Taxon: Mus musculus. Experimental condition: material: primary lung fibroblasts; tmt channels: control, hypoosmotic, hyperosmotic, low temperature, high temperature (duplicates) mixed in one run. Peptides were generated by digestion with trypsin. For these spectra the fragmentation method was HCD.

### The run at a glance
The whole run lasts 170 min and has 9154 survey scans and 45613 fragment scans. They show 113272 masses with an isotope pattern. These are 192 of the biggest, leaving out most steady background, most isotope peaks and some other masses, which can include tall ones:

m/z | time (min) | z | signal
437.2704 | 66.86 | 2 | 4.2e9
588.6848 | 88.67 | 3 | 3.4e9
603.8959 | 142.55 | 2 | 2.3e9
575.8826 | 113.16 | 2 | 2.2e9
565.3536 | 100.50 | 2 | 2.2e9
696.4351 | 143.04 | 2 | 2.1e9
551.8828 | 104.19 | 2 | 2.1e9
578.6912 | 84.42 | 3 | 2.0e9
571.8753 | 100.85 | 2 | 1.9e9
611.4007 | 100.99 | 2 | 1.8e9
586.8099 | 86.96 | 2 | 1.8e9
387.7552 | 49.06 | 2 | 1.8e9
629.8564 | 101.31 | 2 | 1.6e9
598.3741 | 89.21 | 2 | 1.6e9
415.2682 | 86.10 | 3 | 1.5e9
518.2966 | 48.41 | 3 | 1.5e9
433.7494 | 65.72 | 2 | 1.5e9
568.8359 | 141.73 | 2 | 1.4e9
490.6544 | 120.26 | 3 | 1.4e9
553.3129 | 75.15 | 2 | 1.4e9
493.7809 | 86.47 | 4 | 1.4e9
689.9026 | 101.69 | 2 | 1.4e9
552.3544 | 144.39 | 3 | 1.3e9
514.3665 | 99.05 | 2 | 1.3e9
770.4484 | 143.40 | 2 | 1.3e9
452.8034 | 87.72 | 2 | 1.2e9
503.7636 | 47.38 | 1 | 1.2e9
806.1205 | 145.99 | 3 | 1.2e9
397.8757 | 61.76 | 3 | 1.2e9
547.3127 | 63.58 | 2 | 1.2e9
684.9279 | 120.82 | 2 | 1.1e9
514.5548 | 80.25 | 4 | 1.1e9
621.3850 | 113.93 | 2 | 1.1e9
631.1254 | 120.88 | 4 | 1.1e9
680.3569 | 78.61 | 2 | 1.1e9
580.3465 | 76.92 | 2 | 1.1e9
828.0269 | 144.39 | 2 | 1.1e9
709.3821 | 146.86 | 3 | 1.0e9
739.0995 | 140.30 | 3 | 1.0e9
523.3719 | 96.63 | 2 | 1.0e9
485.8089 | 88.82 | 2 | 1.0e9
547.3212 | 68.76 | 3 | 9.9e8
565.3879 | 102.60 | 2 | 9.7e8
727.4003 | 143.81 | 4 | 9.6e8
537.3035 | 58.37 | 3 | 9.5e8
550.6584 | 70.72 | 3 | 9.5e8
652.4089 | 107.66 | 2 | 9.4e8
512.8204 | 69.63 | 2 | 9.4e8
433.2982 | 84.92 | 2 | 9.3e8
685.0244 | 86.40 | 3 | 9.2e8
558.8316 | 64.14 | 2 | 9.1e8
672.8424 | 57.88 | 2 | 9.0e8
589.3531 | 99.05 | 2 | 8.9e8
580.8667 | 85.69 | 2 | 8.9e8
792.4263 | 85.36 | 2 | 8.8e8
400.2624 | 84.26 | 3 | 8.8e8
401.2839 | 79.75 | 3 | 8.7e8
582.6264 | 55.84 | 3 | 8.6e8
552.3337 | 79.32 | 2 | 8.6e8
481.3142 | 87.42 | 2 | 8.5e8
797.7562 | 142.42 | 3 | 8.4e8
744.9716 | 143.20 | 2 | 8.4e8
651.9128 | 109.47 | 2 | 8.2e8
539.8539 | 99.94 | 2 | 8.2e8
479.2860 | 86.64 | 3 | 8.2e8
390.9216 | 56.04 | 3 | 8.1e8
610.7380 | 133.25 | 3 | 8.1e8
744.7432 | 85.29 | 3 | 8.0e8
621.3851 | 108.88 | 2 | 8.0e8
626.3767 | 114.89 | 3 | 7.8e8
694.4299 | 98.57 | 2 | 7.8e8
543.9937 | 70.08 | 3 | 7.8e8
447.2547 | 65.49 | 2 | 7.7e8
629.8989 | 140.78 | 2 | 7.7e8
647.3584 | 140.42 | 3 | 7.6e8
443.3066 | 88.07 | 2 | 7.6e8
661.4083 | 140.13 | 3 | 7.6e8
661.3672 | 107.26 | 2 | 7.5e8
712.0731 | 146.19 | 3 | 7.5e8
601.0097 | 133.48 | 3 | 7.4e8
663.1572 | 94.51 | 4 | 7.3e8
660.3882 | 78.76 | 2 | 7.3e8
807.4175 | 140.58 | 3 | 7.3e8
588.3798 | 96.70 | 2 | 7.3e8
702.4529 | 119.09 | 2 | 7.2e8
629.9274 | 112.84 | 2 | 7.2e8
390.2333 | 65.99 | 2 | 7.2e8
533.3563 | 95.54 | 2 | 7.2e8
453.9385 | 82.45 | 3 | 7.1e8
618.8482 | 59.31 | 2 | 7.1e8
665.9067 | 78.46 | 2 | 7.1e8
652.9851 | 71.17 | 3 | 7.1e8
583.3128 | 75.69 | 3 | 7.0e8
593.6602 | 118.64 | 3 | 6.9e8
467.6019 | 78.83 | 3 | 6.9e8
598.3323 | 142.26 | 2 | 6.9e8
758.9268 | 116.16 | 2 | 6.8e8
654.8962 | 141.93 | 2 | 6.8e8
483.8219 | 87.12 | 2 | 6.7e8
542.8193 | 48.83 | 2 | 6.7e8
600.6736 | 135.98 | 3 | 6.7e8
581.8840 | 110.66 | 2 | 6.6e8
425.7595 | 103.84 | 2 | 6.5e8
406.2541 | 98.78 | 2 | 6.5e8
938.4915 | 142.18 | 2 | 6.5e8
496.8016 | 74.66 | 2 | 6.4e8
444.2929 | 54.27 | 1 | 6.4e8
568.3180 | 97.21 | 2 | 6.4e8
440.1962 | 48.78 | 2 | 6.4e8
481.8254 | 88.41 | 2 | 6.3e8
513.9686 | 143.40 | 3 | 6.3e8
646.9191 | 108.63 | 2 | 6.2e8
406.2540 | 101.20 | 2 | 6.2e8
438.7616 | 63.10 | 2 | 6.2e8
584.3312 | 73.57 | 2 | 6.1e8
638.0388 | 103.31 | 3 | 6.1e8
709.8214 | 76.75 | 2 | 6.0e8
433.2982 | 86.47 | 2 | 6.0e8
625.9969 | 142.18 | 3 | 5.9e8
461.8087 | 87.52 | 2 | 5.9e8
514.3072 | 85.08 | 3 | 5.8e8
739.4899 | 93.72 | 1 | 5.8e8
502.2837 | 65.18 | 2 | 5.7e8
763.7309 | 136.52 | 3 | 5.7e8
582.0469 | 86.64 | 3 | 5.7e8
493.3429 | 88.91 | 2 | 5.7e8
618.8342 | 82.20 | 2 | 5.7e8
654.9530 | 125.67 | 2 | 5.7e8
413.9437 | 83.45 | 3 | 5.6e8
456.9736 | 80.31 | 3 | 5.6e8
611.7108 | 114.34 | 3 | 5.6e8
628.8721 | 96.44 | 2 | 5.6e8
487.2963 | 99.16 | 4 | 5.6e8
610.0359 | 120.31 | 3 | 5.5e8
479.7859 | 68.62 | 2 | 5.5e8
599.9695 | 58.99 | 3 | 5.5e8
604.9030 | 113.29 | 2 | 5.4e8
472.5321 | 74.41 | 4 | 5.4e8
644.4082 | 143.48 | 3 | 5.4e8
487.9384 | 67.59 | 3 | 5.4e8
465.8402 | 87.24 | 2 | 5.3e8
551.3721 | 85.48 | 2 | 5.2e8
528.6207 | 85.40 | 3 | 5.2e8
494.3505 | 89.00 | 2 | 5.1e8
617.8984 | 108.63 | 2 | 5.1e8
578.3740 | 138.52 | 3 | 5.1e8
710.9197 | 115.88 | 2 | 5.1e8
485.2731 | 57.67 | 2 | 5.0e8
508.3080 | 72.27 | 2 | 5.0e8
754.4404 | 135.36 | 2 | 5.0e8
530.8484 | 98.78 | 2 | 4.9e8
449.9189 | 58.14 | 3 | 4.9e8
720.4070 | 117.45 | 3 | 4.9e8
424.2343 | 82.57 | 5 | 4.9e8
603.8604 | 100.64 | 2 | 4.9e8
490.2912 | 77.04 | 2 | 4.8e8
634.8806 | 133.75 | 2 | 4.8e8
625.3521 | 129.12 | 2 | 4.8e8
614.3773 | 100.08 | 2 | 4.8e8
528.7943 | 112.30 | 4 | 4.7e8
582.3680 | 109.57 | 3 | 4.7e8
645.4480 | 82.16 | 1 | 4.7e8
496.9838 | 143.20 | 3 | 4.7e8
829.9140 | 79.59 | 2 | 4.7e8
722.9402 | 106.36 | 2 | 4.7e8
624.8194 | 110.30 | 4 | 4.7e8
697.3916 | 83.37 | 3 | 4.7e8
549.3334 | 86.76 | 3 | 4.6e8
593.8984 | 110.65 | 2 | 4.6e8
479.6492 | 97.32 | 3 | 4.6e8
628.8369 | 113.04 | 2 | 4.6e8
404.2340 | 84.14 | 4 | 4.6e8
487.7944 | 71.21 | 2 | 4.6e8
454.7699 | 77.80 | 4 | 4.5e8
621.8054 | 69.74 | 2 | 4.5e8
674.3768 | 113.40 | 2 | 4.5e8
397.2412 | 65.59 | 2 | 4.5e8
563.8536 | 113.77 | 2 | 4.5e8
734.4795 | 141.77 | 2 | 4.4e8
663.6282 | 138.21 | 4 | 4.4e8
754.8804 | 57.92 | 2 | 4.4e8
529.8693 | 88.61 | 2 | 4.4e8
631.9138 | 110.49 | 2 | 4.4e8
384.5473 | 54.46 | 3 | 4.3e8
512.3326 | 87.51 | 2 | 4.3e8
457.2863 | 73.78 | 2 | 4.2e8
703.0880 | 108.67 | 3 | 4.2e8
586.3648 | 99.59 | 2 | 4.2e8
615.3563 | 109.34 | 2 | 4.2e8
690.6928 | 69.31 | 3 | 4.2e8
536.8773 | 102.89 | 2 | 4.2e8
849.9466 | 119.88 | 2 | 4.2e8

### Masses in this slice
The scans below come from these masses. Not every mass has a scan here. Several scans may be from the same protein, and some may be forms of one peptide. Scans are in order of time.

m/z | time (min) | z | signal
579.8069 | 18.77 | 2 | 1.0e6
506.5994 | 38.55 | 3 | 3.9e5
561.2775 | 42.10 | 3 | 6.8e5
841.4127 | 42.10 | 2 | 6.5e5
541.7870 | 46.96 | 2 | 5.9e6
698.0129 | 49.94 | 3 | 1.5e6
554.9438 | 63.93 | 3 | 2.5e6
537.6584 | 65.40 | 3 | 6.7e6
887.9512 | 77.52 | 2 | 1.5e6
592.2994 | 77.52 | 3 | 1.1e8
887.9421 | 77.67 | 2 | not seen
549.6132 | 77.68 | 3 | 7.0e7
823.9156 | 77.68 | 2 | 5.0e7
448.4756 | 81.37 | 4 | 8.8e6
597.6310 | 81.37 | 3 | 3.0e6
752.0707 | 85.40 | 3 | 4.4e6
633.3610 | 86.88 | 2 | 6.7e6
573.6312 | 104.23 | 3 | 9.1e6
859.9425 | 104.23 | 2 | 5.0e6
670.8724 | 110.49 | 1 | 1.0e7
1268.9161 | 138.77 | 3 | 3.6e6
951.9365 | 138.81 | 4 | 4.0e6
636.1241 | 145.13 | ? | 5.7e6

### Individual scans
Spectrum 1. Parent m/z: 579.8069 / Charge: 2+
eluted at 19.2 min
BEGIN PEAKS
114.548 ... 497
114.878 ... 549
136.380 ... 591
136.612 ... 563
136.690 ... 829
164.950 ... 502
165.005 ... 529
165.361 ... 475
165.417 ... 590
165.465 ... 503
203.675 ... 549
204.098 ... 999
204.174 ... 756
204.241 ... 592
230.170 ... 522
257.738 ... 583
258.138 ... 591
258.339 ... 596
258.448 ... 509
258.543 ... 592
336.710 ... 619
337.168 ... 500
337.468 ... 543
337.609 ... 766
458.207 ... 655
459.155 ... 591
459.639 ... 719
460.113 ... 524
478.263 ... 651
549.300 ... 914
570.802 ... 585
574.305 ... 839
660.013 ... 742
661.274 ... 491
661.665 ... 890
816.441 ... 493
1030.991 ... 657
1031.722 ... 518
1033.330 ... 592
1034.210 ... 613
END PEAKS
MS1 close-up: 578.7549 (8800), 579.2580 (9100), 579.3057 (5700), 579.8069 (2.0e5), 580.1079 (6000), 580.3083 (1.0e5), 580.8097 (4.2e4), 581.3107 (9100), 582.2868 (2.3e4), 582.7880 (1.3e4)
Proposed peptide: unassigned

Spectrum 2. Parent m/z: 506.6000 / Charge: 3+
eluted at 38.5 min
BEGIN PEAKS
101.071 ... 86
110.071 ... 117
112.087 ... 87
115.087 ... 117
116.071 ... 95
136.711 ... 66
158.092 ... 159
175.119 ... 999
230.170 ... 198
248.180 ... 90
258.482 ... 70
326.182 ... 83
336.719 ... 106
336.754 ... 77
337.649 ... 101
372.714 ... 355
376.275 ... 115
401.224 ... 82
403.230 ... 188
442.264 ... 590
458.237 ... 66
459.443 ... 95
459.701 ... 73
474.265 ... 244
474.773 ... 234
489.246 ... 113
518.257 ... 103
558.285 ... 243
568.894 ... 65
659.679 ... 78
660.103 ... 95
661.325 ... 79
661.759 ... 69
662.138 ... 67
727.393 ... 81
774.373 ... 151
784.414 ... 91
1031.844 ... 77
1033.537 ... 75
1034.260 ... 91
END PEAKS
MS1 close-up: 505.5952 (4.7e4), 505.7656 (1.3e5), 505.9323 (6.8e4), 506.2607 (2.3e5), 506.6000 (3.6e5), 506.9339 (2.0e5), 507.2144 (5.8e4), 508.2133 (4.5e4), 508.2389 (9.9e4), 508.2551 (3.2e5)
Proposed peptide: [TMT6plex]-RVSGDGAQDLDR
How sure: 90%
Other possibilities: nothing close
Source protein: Insulin receptor substrate 2 (Irs2, P81122)
Ion assignments:
101.071  imm(Q)
112.087  imm(R-NH3)
158.092  y(1)-NH3
175.119  y(1)
230.170  whole tag
372.714  b(5) 2+
401.224  b(6) 2+
403.230  y(3)
518.257  y(4)
558.285  b(9) 2+
727.393  b(5)-NH3
774.373  y(7)
784.414  b(6)-NH3

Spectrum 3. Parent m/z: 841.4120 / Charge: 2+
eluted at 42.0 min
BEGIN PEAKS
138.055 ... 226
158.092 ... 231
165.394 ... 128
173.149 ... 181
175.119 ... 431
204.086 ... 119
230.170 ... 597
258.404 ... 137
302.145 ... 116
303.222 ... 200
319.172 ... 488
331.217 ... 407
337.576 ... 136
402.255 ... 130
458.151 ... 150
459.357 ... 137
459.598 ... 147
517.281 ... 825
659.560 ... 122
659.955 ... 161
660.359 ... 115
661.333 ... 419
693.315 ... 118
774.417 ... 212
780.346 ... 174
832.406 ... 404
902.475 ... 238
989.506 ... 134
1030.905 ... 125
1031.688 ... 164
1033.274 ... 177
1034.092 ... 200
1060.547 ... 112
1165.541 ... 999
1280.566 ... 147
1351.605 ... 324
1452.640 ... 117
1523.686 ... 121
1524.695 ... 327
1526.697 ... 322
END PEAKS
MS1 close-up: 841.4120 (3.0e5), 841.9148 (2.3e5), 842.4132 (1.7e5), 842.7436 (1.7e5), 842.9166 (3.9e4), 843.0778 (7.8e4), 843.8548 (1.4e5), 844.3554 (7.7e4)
Proposed peptide: [TMT6plex]-TADGSLQSASSEGSR
How sure: 99%
Other possibilities: nothing close
Source protein: Fragile X messenger ribonucleoprotein 1 (Fmr1, P35922)
Ion assignments:
158.092  y(1)-NH3
175.119  y(1)
230.170  whole tag
302.145  y(3)-NH3
303.222  a(1)
319.172  y(3)
331.217  b(1)
402.255  b(2)
517.281  b(3)
661.333  b(5)
693.315  y(7)
774.417  b(6)
780.346  y(8)
832.406  parent-H2O 2+
902.475  b(7)
989.506  b(8)
1060.547  b(9)
1165.541  y(12)
1280.566  y(13)
1351.605  y(14)

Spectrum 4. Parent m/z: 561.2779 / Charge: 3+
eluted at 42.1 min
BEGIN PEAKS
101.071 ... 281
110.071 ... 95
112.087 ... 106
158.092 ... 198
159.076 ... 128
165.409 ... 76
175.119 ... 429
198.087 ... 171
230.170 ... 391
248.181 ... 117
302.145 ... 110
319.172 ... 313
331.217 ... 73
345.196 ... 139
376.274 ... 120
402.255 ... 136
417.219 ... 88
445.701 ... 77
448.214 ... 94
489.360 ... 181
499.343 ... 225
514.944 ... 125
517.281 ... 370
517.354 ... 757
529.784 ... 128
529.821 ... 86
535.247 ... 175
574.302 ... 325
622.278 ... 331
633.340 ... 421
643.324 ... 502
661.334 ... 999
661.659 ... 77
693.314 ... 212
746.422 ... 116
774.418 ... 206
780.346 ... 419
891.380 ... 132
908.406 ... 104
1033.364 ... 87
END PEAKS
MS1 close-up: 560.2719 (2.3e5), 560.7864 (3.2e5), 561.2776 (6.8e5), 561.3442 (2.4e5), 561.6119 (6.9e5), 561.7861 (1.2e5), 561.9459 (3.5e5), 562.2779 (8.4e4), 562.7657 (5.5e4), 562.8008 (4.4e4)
Same neutral mass as scan 3, in a different charge state and at about the same time. Recurring here: that scan's b(2), b(3), b(5), b(6), y(1), y(3), y(7) and y(8).
Proposed peptide: [TMT6plex]-TADGSLQSASSEGSR
How sure: 99%
Other possibilities: nothing close
Source protein: Fragile X messenger ribonucleoprotein 1 (Fmr1, P35922)
Ion assignments:
101.071  imm(Q)
112.087  imm(R-NH3)
158.092  y(1)-NH3
159.076  internal-SA
175.119  y(1)
230.170  whole tag
302.145  y(3)-NH3
319.172  y(3)
331.217  b(1)
402.255  b(2)
445.701  y(9)-H2O 2+
448.214  y(4)
517.281  b(3)
535.247  y(5)
574.302  b(4)
622.278  y(6)
633.340  a(5)
643.324  b(5)-H2O
661.334  b(5)
693.314  y(7)
746.422  a(6)
774.418  b(6)
780.346  y(8)
891.380  y(9)-NH3
908.406  y(9)

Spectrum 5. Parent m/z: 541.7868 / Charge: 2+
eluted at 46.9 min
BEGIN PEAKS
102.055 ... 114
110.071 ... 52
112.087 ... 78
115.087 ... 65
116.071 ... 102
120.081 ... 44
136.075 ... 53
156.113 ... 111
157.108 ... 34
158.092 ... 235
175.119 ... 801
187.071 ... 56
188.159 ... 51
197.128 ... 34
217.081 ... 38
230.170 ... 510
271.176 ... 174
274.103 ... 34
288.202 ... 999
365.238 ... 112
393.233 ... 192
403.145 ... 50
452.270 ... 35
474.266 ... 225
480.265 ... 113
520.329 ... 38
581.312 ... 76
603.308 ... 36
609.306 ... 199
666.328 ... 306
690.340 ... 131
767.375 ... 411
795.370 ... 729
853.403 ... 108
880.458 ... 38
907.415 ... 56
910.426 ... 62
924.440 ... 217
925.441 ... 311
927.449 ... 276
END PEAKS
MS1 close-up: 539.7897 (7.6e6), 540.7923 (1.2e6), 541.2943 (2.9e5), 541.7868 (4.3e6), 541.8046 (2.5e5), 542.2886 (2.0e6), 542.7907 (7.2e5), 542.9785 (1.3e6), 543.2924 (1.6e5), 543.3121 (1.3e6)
Proposed peptide: [TMT6plex]-YSEGEIR
How sure: 99%
Other possibilities: nothing close
Source protein: Ubiquitin carboxyl-terminal hydrolase isozyme L5 (Uchl5, Q9WUP7)
Ion assignments:
102.055  imm(E)
112.087  imm(R-NH3)
136.075  imm(Y)
157.108  y(1)-H2O
158.092  y(1)-NH3
175.119  y(1)
187.071  internal-EG
217.081  internal-SE
230.170  whole tag
271.176  y(2)-NH3
274.103  internal-SEG
288.202  y(2)
365.238  a(1)
393.233  b(1)
403.145  internal-SEGE
452.270  a(2)
474.266  y(4)
480.265  b(2)
581.312  a(3)
603.308  y(5)
609.306  b(3)
666.328  b(4)
690.340  y(6)
767.375  a(5)
795.370  b(5)

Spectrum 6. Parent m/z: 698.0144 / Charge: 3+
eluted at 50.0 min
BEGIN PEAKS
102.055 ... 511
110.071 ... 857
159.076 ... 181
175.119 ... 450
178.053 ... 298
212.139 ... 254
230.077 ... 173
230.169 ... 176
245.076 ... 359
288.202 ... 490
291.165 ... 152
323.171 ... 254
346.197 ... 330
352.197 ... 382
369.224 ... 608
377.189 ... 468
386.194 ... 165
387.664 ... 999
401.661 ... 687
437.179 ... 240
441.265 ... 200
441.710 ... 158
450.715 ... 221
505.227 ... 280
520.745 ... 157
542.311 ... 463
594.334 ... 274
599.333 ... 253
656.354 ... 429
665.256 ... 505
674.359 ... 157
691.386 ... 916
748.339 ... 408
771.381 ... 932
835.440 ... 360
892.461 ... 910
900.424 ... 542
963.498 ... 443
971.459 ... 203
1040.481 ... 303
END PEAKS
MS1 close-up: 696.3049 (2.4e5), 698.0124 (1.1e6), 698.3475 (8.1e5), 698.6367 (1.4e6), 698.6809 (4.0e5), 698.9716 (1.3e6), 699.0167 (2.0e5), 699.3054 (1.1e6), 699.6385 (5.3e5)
Proposed peptide: [TMT6plex]-GPGTGGDEASAAGGSPPQPPR
How sure: 99%
Other possibilities: nothing close
Source protein: Insulin receptor substrate 2 (Irs2, P81122)
Ion assignments:
102.055  imm(E)
159.076  internal-GT
175.119  y(1)
230.077  internal-GGD
230.169  whole tag
245.076  internal-DE
323.171  internal-PPQ
346.197  y(6) 2+
352.197  y(3)-NH3
369.224  y(3)
441.265  b(3)
542.311  b(4)
594.334  y(5)
599.333  b(5)
656.354  b(6)
674.359  y(6)-NH3
691.386  y(6)
771.381  b(7)
835.440  y(8)
892.461  y(9)
900.424  b(8)
963.498  y(10)
971.459  b(9)
1040.481  b(10)-H2O

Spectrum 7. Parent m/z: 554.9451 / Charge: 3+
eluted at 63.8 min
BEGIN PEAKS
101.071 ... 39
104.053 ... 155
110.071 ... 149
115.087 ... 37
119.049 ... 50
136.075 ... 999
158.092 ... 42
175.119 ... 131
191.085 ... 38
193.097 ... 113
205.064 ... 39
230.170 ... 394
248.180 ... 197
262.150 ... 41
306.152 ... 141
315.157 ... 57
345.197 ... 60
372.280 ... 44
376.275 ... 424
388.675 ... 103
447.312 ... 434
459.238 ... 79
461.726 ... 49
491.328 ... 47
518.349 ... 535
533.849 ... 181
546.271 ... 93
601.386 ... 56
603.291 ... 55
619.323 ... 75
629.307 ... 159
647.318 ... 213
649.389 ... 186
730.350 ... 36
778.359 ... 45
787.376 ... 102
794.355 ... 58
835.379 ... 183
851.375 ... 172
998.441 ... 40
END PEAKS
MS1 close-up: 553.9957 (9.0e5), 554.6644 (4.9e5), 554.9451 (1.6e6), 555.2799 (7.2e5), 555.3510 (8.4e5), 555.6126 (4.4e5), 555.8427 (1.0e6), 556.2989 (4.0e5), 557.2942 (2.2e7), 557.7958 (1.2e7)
Proposed peptide: [TMT6plex]-DNSTM[Oxidation]GYMAAK[TMT6plex]
How sure: 80%
Other possibilities: [TMT6plex]-DNSTMGYM[Oxidation]AAK[TMT6plex] (20%)
Too few site-determining ions to place the modification firmly.
Source protein: Heat shock protein HSP 90-alpha (Hsp90aa1, P07901)
Ion assignments (best match):
104.053  imm(M)
136.075  imm(Y)
205.064  internal-M[Oxidation]G
230.170  whole tag
345.197  b(1)
376.275  y(1)
447.312  y(2)
459.238  b(2)
518.349  y(3)
546.271  b(3)
619.323  a(4)
629.307  b(4)-H2O
647.318  b(4)
649.389  y(4)
730.350  b(5)-CH4SO
787.376  b(6)-CH4SO
794.355  b(5)
851.375  b(6)

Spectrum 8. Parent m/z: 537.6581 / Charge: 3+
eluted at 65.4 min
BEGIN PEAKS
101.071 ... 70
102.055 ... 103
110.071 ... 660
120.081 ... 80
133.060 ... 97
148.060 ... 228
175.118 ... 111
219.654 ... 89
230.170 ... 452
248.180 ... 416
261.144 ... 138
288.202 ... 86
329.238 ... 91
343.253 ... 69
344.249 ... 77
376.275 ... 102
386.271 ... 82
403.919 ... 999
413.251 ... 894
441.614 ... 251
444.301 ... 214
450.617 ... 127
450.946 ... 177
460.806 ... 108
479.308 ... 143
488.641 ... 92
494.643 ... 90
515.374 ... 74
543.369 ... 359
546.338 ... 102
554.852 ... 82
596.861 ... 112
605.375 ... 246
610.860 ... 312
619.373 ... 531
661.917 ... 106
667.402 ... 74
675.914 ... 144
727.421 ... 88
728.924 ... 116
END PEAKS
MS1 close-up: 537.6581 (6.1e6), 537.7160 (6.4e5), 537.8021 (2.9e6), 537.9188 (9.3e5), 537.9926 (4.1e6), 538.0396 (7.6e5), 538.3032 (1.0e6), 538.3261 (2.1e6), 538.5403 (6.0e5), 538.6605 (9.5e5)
Proposed peptide: [TMT6plex]-RPPK[TMT6plex]GNEILE
How sure: 85%
Other possibilities: nothing close
Source protein: Sphingolipid delta(4)-desaturase DES1 (Degs1, O09005)
Ion assignments:
102.055  imm(E)
148.060  y(1)
230.170  whole tag
261.144  y(2)
386.271  b(1)
460.806  b(4)-NH3 2+
546.338  b(6)-NH3 2+
554.852  b(6) 2+
610.860  b(7)-NH3 2+
619.373  b(7) 2+
667.402  b(8)-NH3 2+
675.914  b(8) 2+

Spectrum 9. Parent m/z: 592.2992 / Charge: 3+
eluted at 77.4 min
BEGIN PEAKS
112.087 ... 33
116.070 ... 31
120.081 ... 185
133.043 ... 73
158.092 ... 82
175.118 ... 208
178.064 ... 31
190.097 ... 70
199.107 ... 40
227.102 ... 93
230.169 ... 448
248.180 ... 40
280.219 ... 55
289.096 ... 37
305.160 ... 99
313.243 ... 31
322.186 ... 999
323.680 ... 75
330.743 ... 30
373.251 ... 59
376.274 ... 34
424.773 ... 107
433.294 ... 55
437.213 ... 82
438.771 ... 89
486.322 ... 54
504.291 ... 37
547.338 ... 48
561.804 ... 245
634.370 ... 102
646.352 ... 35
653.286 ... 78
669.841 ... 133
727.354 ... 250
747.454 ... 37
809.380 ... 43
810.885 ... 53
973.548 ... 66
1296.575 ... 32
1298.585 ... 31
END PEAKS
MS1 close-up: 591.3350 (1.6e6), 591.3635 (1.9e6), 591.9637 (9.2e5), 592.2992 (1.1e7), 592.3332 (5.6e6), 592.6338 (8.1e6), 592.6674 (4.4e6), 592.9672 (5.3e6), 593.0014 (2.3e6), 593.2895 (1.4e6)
Proposed peptide: [TMT6plex]-K[TMT6plex]TGMMDTDDFR
How sure: 99%
Other possibilities: nothing close
Source protein: F-actin cross-linking protein (Actn1, A1BN54)
Ion assignments:
112.087  imm(R-NH3)
120.081  imm(F)
158.092  y(1)-NH3
175.118  y(1)
230.169  whole tag
305.160  y(2)-NH3
322.186  y(2)
373.251  b(3) 2+
437.213  y(3)
438.771  b(4) 2+
504.291  b(5) 2+
561.804  b(6) 2+
653.286  y(5)
669.841  b(8) 2+
727.354  b(9) 2+

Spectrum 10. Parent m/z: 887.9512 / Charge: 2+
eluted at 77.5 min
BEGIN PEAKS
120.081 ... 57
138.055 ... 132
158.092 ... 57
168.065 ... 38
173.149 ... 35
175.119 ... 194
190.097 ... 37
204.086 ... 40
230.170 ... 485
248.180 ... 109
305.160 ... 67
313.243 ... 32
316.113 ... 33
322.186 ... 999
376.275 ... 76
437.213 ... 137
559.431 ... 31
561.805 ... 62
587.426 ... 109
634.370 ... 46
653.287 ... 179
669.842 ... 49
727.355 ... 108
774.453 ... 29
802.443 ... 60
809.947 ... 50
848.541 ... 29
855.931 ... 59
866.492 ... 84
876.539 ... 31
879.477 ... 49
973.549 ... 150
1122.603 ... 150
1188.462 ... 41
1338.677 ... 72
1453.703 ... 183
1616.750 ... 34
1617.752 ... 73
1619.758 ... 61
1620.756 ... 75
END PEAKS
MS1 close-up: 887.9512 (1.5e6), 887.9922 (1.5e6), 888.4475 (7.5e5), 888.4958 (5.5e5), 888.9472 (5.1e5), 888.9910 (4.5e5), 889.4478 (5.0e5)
Same neutral mass as scan 9, at another charge and at about the same time. Shared peaks include scan 9's b(6) 2+, b(8) 2+, b(9) 2+, y(1), y(2), y(3) and y(5).
Proposed peptide: [TMT6plex]-K[TMT6plex]TGMMDTDDFR
How sure: 90%
Other possibilities: nothing close
Source protein: F-actin cross-linking protein (Actn1, A1BN54)
Ion assignments:
120.081  imm(F)
158.092  y(1)-NH3
175.119  y(1)
230.170  whole tag
305.160  y(2)-NH3
322.186  y(2)
437.213  y(3)
559.431  a(1)
561.805  b(6) 2+
587.426  b(1)
653.287  y(5)
669.842  b(8) 2+
727.355  b(9) 2+
848.541  a(4)
876.539  b(4)
1122.603  b(6)
1188.462  y(10)
1338.677  b(8)
1453.703  b(9)

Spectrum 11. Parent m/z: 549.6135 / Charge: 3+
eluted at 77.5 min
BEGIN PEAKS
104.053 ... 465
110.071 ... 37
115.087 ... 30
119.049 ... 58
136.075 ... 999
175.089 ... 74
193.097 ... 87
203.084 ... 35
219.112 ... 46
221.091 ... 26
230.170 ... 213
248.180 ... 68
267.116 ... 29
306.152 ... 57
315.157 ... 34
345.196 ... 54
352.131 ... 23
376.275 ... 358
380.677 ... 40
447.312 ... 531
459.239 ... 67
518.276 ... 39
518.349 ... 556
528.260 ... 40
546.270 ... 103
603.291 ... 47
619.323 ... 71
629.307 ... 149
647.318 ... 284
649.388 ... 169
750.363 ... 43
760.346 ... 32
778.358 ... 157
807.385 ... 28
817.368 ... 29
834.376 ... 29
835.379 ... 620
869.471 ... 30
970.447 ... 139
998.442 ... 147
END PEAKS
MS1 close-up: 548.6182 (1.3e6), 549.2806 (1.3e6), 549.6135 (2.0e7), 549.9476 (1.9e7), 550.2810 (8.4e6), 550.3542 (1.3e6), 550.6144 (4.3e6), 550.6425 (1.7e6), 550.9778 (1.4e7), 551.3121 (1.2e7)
Proposed peptide: [TMT6plex]-DNSTMGYMAAK[TMT6plex]
How sure: 99%
Other possibilities: nothing close
Source protein: Heat shock protein HSP 90-alpha (Hsp90aa1, P07901)
Ion assignments:
104.053  imm(M)
136.075  imm(Y)
175.089  internal-MA-CO
193.097  internal-GY-CO
203.084  internal-MA
221.091  internal-GY
230.170  whole tag
345.196  b(1)
352.131  internal-MGY
376.275  y(1)
447.312  y(2)
459.239  b(2)
518.276  a(3)
518.349  y(3)
528.260  b(3)-H2O
546.270  b(3)
619.323  a(4)
629.307  b(4)-H2O
647.318  b(4)
649.388  y(4)
750.363  a(5)
760.346  b(5)-H2O
778.358  b(5)
807.385  a(6)
817.368  b(6)-H2O
835.379  b(6)
869.471  y(6)
970.447  a(7)
998.442  b(7)

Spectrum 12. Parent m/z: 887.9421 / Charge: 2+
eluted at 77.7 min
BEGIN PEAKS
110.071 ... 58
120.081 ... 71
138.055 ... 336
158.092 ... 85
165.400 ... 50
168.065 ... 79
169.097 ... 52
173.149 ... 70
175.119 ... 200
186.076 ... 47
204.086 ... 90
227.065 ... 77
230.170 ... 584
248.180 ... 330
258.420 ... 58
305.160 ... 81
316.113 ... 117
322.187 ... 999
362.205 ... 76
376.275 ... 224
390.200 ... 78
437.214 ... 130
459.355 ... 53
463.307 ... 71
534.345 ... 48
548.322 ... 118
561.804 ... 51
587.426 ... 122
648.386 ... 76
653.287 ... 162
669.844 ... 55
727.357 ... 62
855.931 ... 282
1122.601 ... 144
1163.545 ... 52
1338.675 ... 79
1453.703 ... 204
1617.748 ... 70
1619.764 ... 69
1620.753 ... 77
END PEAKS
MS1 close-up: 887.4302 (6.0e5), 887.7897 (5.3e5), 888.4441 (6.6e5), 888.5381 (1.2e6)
The same neutral mass as scan 9, at another charge and at about the same time. Recurring here: that scan's b(6) 2+, b(8) 2+, b(9) 2+, y(1), y(2), y(3) and y(5).
Proposed peptide: [TMT6plex]-K[TMT6plex]TGMMDTDDFR
How sure: 99%
Other possibilities: nothing close
Source protein: F-actin cross-linking protein (Actn1, A1BN54)
Ion assignments:
120.081  imm(F)
158.092  y(1)-NH3
175.119  y(1)
230.170  whole tag
305.160  y(2)-NH3
322.187  y(2)
437.214  y(3)
561.804  b(6) 2+
587.426  b(1)
653.287  y(5)
669.844  b(8) 2+
727.357  b(9) 2+
1122.601  b(6)
1338.675  b(8)
1453.703  b(9)

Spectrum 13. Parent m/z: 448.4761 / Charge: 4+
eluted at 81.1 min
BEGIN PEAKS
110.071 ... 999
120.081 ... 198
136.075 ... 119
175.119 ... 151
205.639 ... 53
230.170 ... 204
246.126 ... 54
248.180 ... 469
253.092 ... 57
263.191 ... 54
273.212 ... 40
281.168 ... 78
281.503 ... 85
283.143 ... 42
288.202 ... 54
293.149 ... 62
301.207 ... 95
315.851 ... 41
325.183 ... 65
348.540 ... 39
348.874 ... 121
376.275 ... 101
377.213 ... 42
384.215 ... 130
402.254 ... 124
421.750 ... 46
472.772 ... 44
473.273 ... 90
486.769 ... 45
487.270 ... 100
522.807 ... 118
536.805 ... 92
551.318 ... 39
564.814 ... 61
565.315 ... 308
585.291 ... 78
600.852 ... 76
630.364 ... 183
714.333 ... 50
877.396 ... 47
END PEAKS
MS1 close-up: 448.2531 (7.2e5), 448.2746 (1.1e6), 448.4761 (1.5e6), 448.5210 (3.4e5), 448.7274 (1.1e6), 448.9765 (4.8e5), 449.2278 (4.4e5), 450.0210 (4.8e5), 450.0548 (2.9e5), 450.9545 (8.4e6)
Proposed peptide: [TMT6plex]-ATLDHFYEHC[Carbamidomethyl]IR
How sure: 99%
Other possibilities: nothing close
Source protein: Inositol 1,4,5-trisphosphate receptor-interacting protein (Itprip, Q3TNL8)
Ion assignments:
110.071  imm(H)
120.081  imm(F)
136.075  imm(Y)
175.119  y(1)
230.170  whole tag
253.092  internal-DH
273.212  a(1)
288.202  y(2)
293.149  y(4) 2+
301.207  b(1)
384.215  b(5) 2+
402.254  b(2)
585.291  y(4)
630.364  b(4)
714.333  y(5)
877.396  y(6)

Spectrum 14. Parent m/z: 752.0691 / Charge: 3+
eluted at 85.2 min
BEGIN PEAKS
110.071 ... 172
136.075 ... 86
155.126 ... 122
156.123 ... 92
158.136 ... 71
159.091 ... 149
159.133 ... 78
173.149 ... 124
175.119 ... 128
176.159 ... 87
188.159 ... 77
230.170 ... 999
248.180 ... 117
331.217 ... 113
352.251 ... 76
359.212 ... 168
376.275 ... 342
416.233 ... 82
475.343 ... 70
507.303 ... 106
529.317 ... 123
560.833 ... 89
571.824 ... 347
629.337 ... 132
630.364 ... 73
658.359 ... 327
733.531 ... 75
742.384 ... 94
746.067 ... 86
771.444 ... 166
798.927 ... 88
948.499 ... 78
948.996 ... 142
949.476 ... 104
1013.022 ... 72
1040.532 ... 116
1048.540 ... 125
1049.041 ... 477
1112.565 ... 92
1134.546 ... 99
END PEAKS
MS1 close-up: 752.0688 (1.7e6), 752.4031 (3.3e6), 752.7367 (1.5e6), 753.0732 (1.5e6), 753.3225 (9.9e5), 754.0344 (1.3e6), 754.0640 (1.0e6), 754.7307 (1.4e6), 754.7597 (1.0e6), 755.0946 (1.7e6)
Proposed peptide: [TMT6plex]-EGLELPEDEEEK[TMT6plex]K[TMT6plex] with a sodium ion in place of a proton (+21.982 Da); the site is not settled
How sure: 90%
Other possibilities: nothing close
Source protein: Heat shock protein HSP 90-alpha (Hsp90aa1, P07901) (or a close relative)
Ion assignments:
230.170  whole tag
331.217  a(1)
359.212  b(1)
376.275  y(1)
416.233  b(2)
529.317  b(3)
560.833  y(5) 2+
629.337  y(6) 2+
630.364  a(4)
658.359  b(4)
733.531  y(2)
742.384  y(8) 2+
746.067  parent-H2O 3+
771.444  b(5)
798.927  y(9) 2+
948.499  y(12) 2+
948.996  y(12) 2+ 13C
1134.546  b(8)

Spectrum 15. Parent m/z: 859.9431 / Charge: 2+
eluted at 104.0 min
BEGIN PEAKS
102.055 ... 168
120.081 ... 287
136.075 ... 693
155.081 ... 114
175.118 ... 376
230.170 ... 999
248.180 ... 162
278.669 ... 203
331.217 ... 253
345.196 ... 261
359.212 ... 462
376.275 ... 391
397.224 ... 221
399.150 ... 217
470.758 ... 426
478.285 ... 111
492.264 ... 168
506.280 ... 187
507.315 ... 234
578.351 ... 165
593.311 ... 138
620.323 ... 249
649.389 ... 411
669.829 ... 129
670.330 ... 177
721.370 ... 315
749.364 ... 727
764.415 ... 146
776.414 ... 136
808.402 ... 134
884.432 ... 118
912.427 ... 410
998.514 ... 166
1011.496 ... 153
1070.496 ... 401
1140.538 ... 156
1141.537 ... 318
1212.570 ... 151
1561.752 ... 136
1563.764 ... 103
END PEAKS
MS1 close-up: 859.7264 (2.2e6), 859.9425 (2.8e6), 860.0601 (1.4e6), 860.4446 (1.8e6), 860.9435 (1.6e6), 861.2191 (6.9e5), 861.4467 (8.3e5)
Proposed peptide: [TMT6plex]-EFSQSFDAAMK[TMT6plex]
How sure: 99%
Other possibilities: nothing close
Source protein: Ubiquitin carboxyl-terminal hydrolase isozyme L5 (Uchl5, Q9WUP7)
Ion assignments:
102.055  imm(E)
120.081  imm(F)
230.170  whole tag
331.217  a(1)
359.212  b(1)
376.275  y(1)
478.285  a(2)
506.280  b(2)
507.315  y(2)
578.351  y(3)
593.311  b(3)
649.389  y(4)
721.370  b(4)
764.415  y(5)
808.402  b(5)
998.514  y(7)
1070.496  b(7)
1141.537  b(8)
1212.570  b(9)

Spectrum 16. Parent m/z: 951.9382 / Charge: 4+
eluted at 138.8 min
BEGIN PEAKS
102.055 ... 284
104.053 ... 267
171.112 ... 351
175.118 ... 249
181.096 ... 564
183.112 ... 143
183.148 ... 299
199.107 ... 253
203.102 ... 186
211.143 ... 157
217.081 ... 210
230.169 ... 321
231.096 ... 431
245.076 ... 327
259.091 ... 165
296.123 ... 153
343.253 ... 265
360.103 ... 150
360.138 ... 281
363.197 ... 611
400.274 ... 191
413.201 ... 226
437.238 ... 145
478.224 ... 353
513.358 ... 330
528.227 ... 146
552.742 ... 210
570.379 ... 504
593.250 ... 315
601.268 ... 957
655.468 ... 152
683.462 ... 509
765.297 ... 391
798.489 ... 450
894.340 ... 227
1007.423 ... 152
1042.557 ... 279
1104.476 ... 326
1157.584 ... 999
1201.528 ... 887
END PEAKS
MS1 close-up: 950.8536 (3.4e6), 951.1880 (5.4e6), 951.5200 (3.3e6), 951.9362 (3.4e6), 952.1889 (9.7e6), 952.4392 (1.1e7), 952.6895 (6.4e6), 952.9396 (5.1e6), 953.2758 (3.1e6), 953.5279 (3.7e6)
Proposed peptide: [TMT6plex]-LGLGIDEDDPTVDDTSAAVTEEMPPLEGDDDTSR
How sure: 99%
Other possibilities: nothing close
Source protein: Heat shock protein HSP 90-alpha (Hsp90aa1, P07901)
Ion assignments:
102.055  imm(E)
104.053  imm(M)
171.112  internal-GL
175.118  y(1)
181.096  internal-PT-H2O
183.148  internal-PL-CO
199.107  internal-PT
203.102  internal-TE-CO
211.143  internal-PL
217.081  internal-DT
230.169  whole tag
231.096  internal-TE
245.076  internal-DE
259.091  internal-EE
343.253  b(1)
360.103  internal-DED
360.138  internal-TEE
363.197  y(3)
400.274  b(2)
413.201  internal-DPTV
437.238  internal-PPLE
478.224  y(4)
513.358  b(3)
528.227  internal-PTVDD
552.742  y(10) 2+
570.379  b(4)
593.250  y(5)
601.268  y(11) 2+
655.468  a(5)
683.462  b(5)
765.297  y(7)
798.489  b(6)
894.340  y(8)
1007.423  y(9)
1042.557  b(8)
1104.476  y(10)
1157.584  b(9)
1201.528  y(11)

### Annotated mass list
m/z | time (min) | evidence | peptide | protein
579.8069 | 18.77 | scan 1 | not assigned | -
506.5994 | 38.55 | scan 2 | [TMT6plex]-RVSGDGAQDLDR | Irs2
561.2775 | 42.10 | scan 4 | [TMT6plex]-TADGSLQSASSEGSR | Fmr1
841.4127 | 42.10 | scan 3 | [TMT6plex]-TADGSLQSASSEGSR | Fmr1
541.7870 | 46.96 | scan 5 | [TMT6plex]-YSEGEIR | Uchl5
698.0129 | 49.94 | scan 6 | [TMT6plex]-GPGTGGDEASAAGGSPPQPPR | Irs2
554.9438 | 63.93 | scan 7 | [TMT6plex]-DNSTM[Oxidation]GYMAAK[TMT6plex] (site uncertain) | Hsp90aa1
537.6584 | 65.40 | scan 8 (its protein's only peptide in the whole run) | [TMT6plex]-RPPK[TMT6plex]GNEILE | Degs1 (rests on one peptide)
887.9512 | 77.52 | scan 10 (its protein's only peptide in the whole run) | [TMT6plex]-K[TMT6plex]TGMMDTDDFR | Actn1 (rests on one peptide)
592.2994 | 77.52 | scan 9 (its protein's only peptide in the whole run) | [TMT6plex]-K[TMT6plex]TGMMDTDDFR | Actn1 (rests on one peptide)
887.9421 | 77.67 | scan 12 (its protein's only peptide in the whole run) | [TMT6plex]-K[TMT6plex]TGMMDTDDFR | Actn1 (rests on one peptide)
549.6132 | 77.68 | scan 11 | [TMT6plex]-DNSTMGYMAAK[TMT6plex] | Hsp90aa1
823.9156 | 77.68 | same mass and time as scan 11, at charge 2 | [TMT6plex]-DNSTMGYMAAK[TMT6plex] | Hsp90aa1
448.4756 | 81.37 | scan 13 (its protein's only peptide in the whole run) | [TMT6plex]-ATLDHFYEHC[Carbamidomethyl]IR | Itprip (rests on one peptide)
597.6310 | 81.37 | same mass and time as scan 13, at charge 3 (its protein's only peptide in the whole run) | [TMT6plex]-ATLDHFYEHC[Carbamidomethyl]IR | Itprip (rests on one peptide)
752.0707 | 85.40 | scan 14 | [TMT6plex]-EGLELPEDEEEK[TMT6plex]K[TMT6plex] with a sodium ion in place of a proton (+21.982 Da); the site is not settled | Hsp90aa1 (or a close relative)
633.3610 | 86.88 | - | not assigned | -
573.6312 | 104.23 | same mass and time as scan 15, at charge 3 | [TMT6plex]-EFSQSFDAAMK[TMT6plex] | Uchl5
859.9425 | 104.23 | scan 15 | [TMT6plex]-EFSQSFDAAMK[TMT6plex] | Uchl5
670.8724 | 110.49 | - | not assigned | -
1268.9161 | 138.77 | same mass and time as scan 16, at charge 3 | [TMT6plex]-LGLGIDEDDPTVDDTSAAVTEEMPPLEGDDDTSR | Hsp90aa1
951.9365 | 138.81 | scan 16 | [TMT6plex]-LGLGIDEDDPTVDDTSAAVTEEMPPLEGDDDTSR | Hsp90aa1
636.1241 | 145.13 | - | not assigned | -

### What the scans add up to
- Scans 2 and 6: 2 peptides of Insulin receptor substrate 2 (Irs2, P81122). These scans cover residues 52-72 and 554-565 of its 1321 residues.
- Scans 5 and 15: 2 peptides of Ubiquitin carboxyl-terminal hydrolase isozyme L5 (Uchl5, Q9WUP7). These scans cover residues 116-126 and 211-217 of its 329 residues.
- Scans 7, 11, 14 and 16: 3 peptides of Heat shock protein HSP 90-alpha (Hsp90aa1, P07901). These scans cover residues 548-560, 622-632 and 695-728 of its 733 residues. 1 of the peptides could also come from a close relative.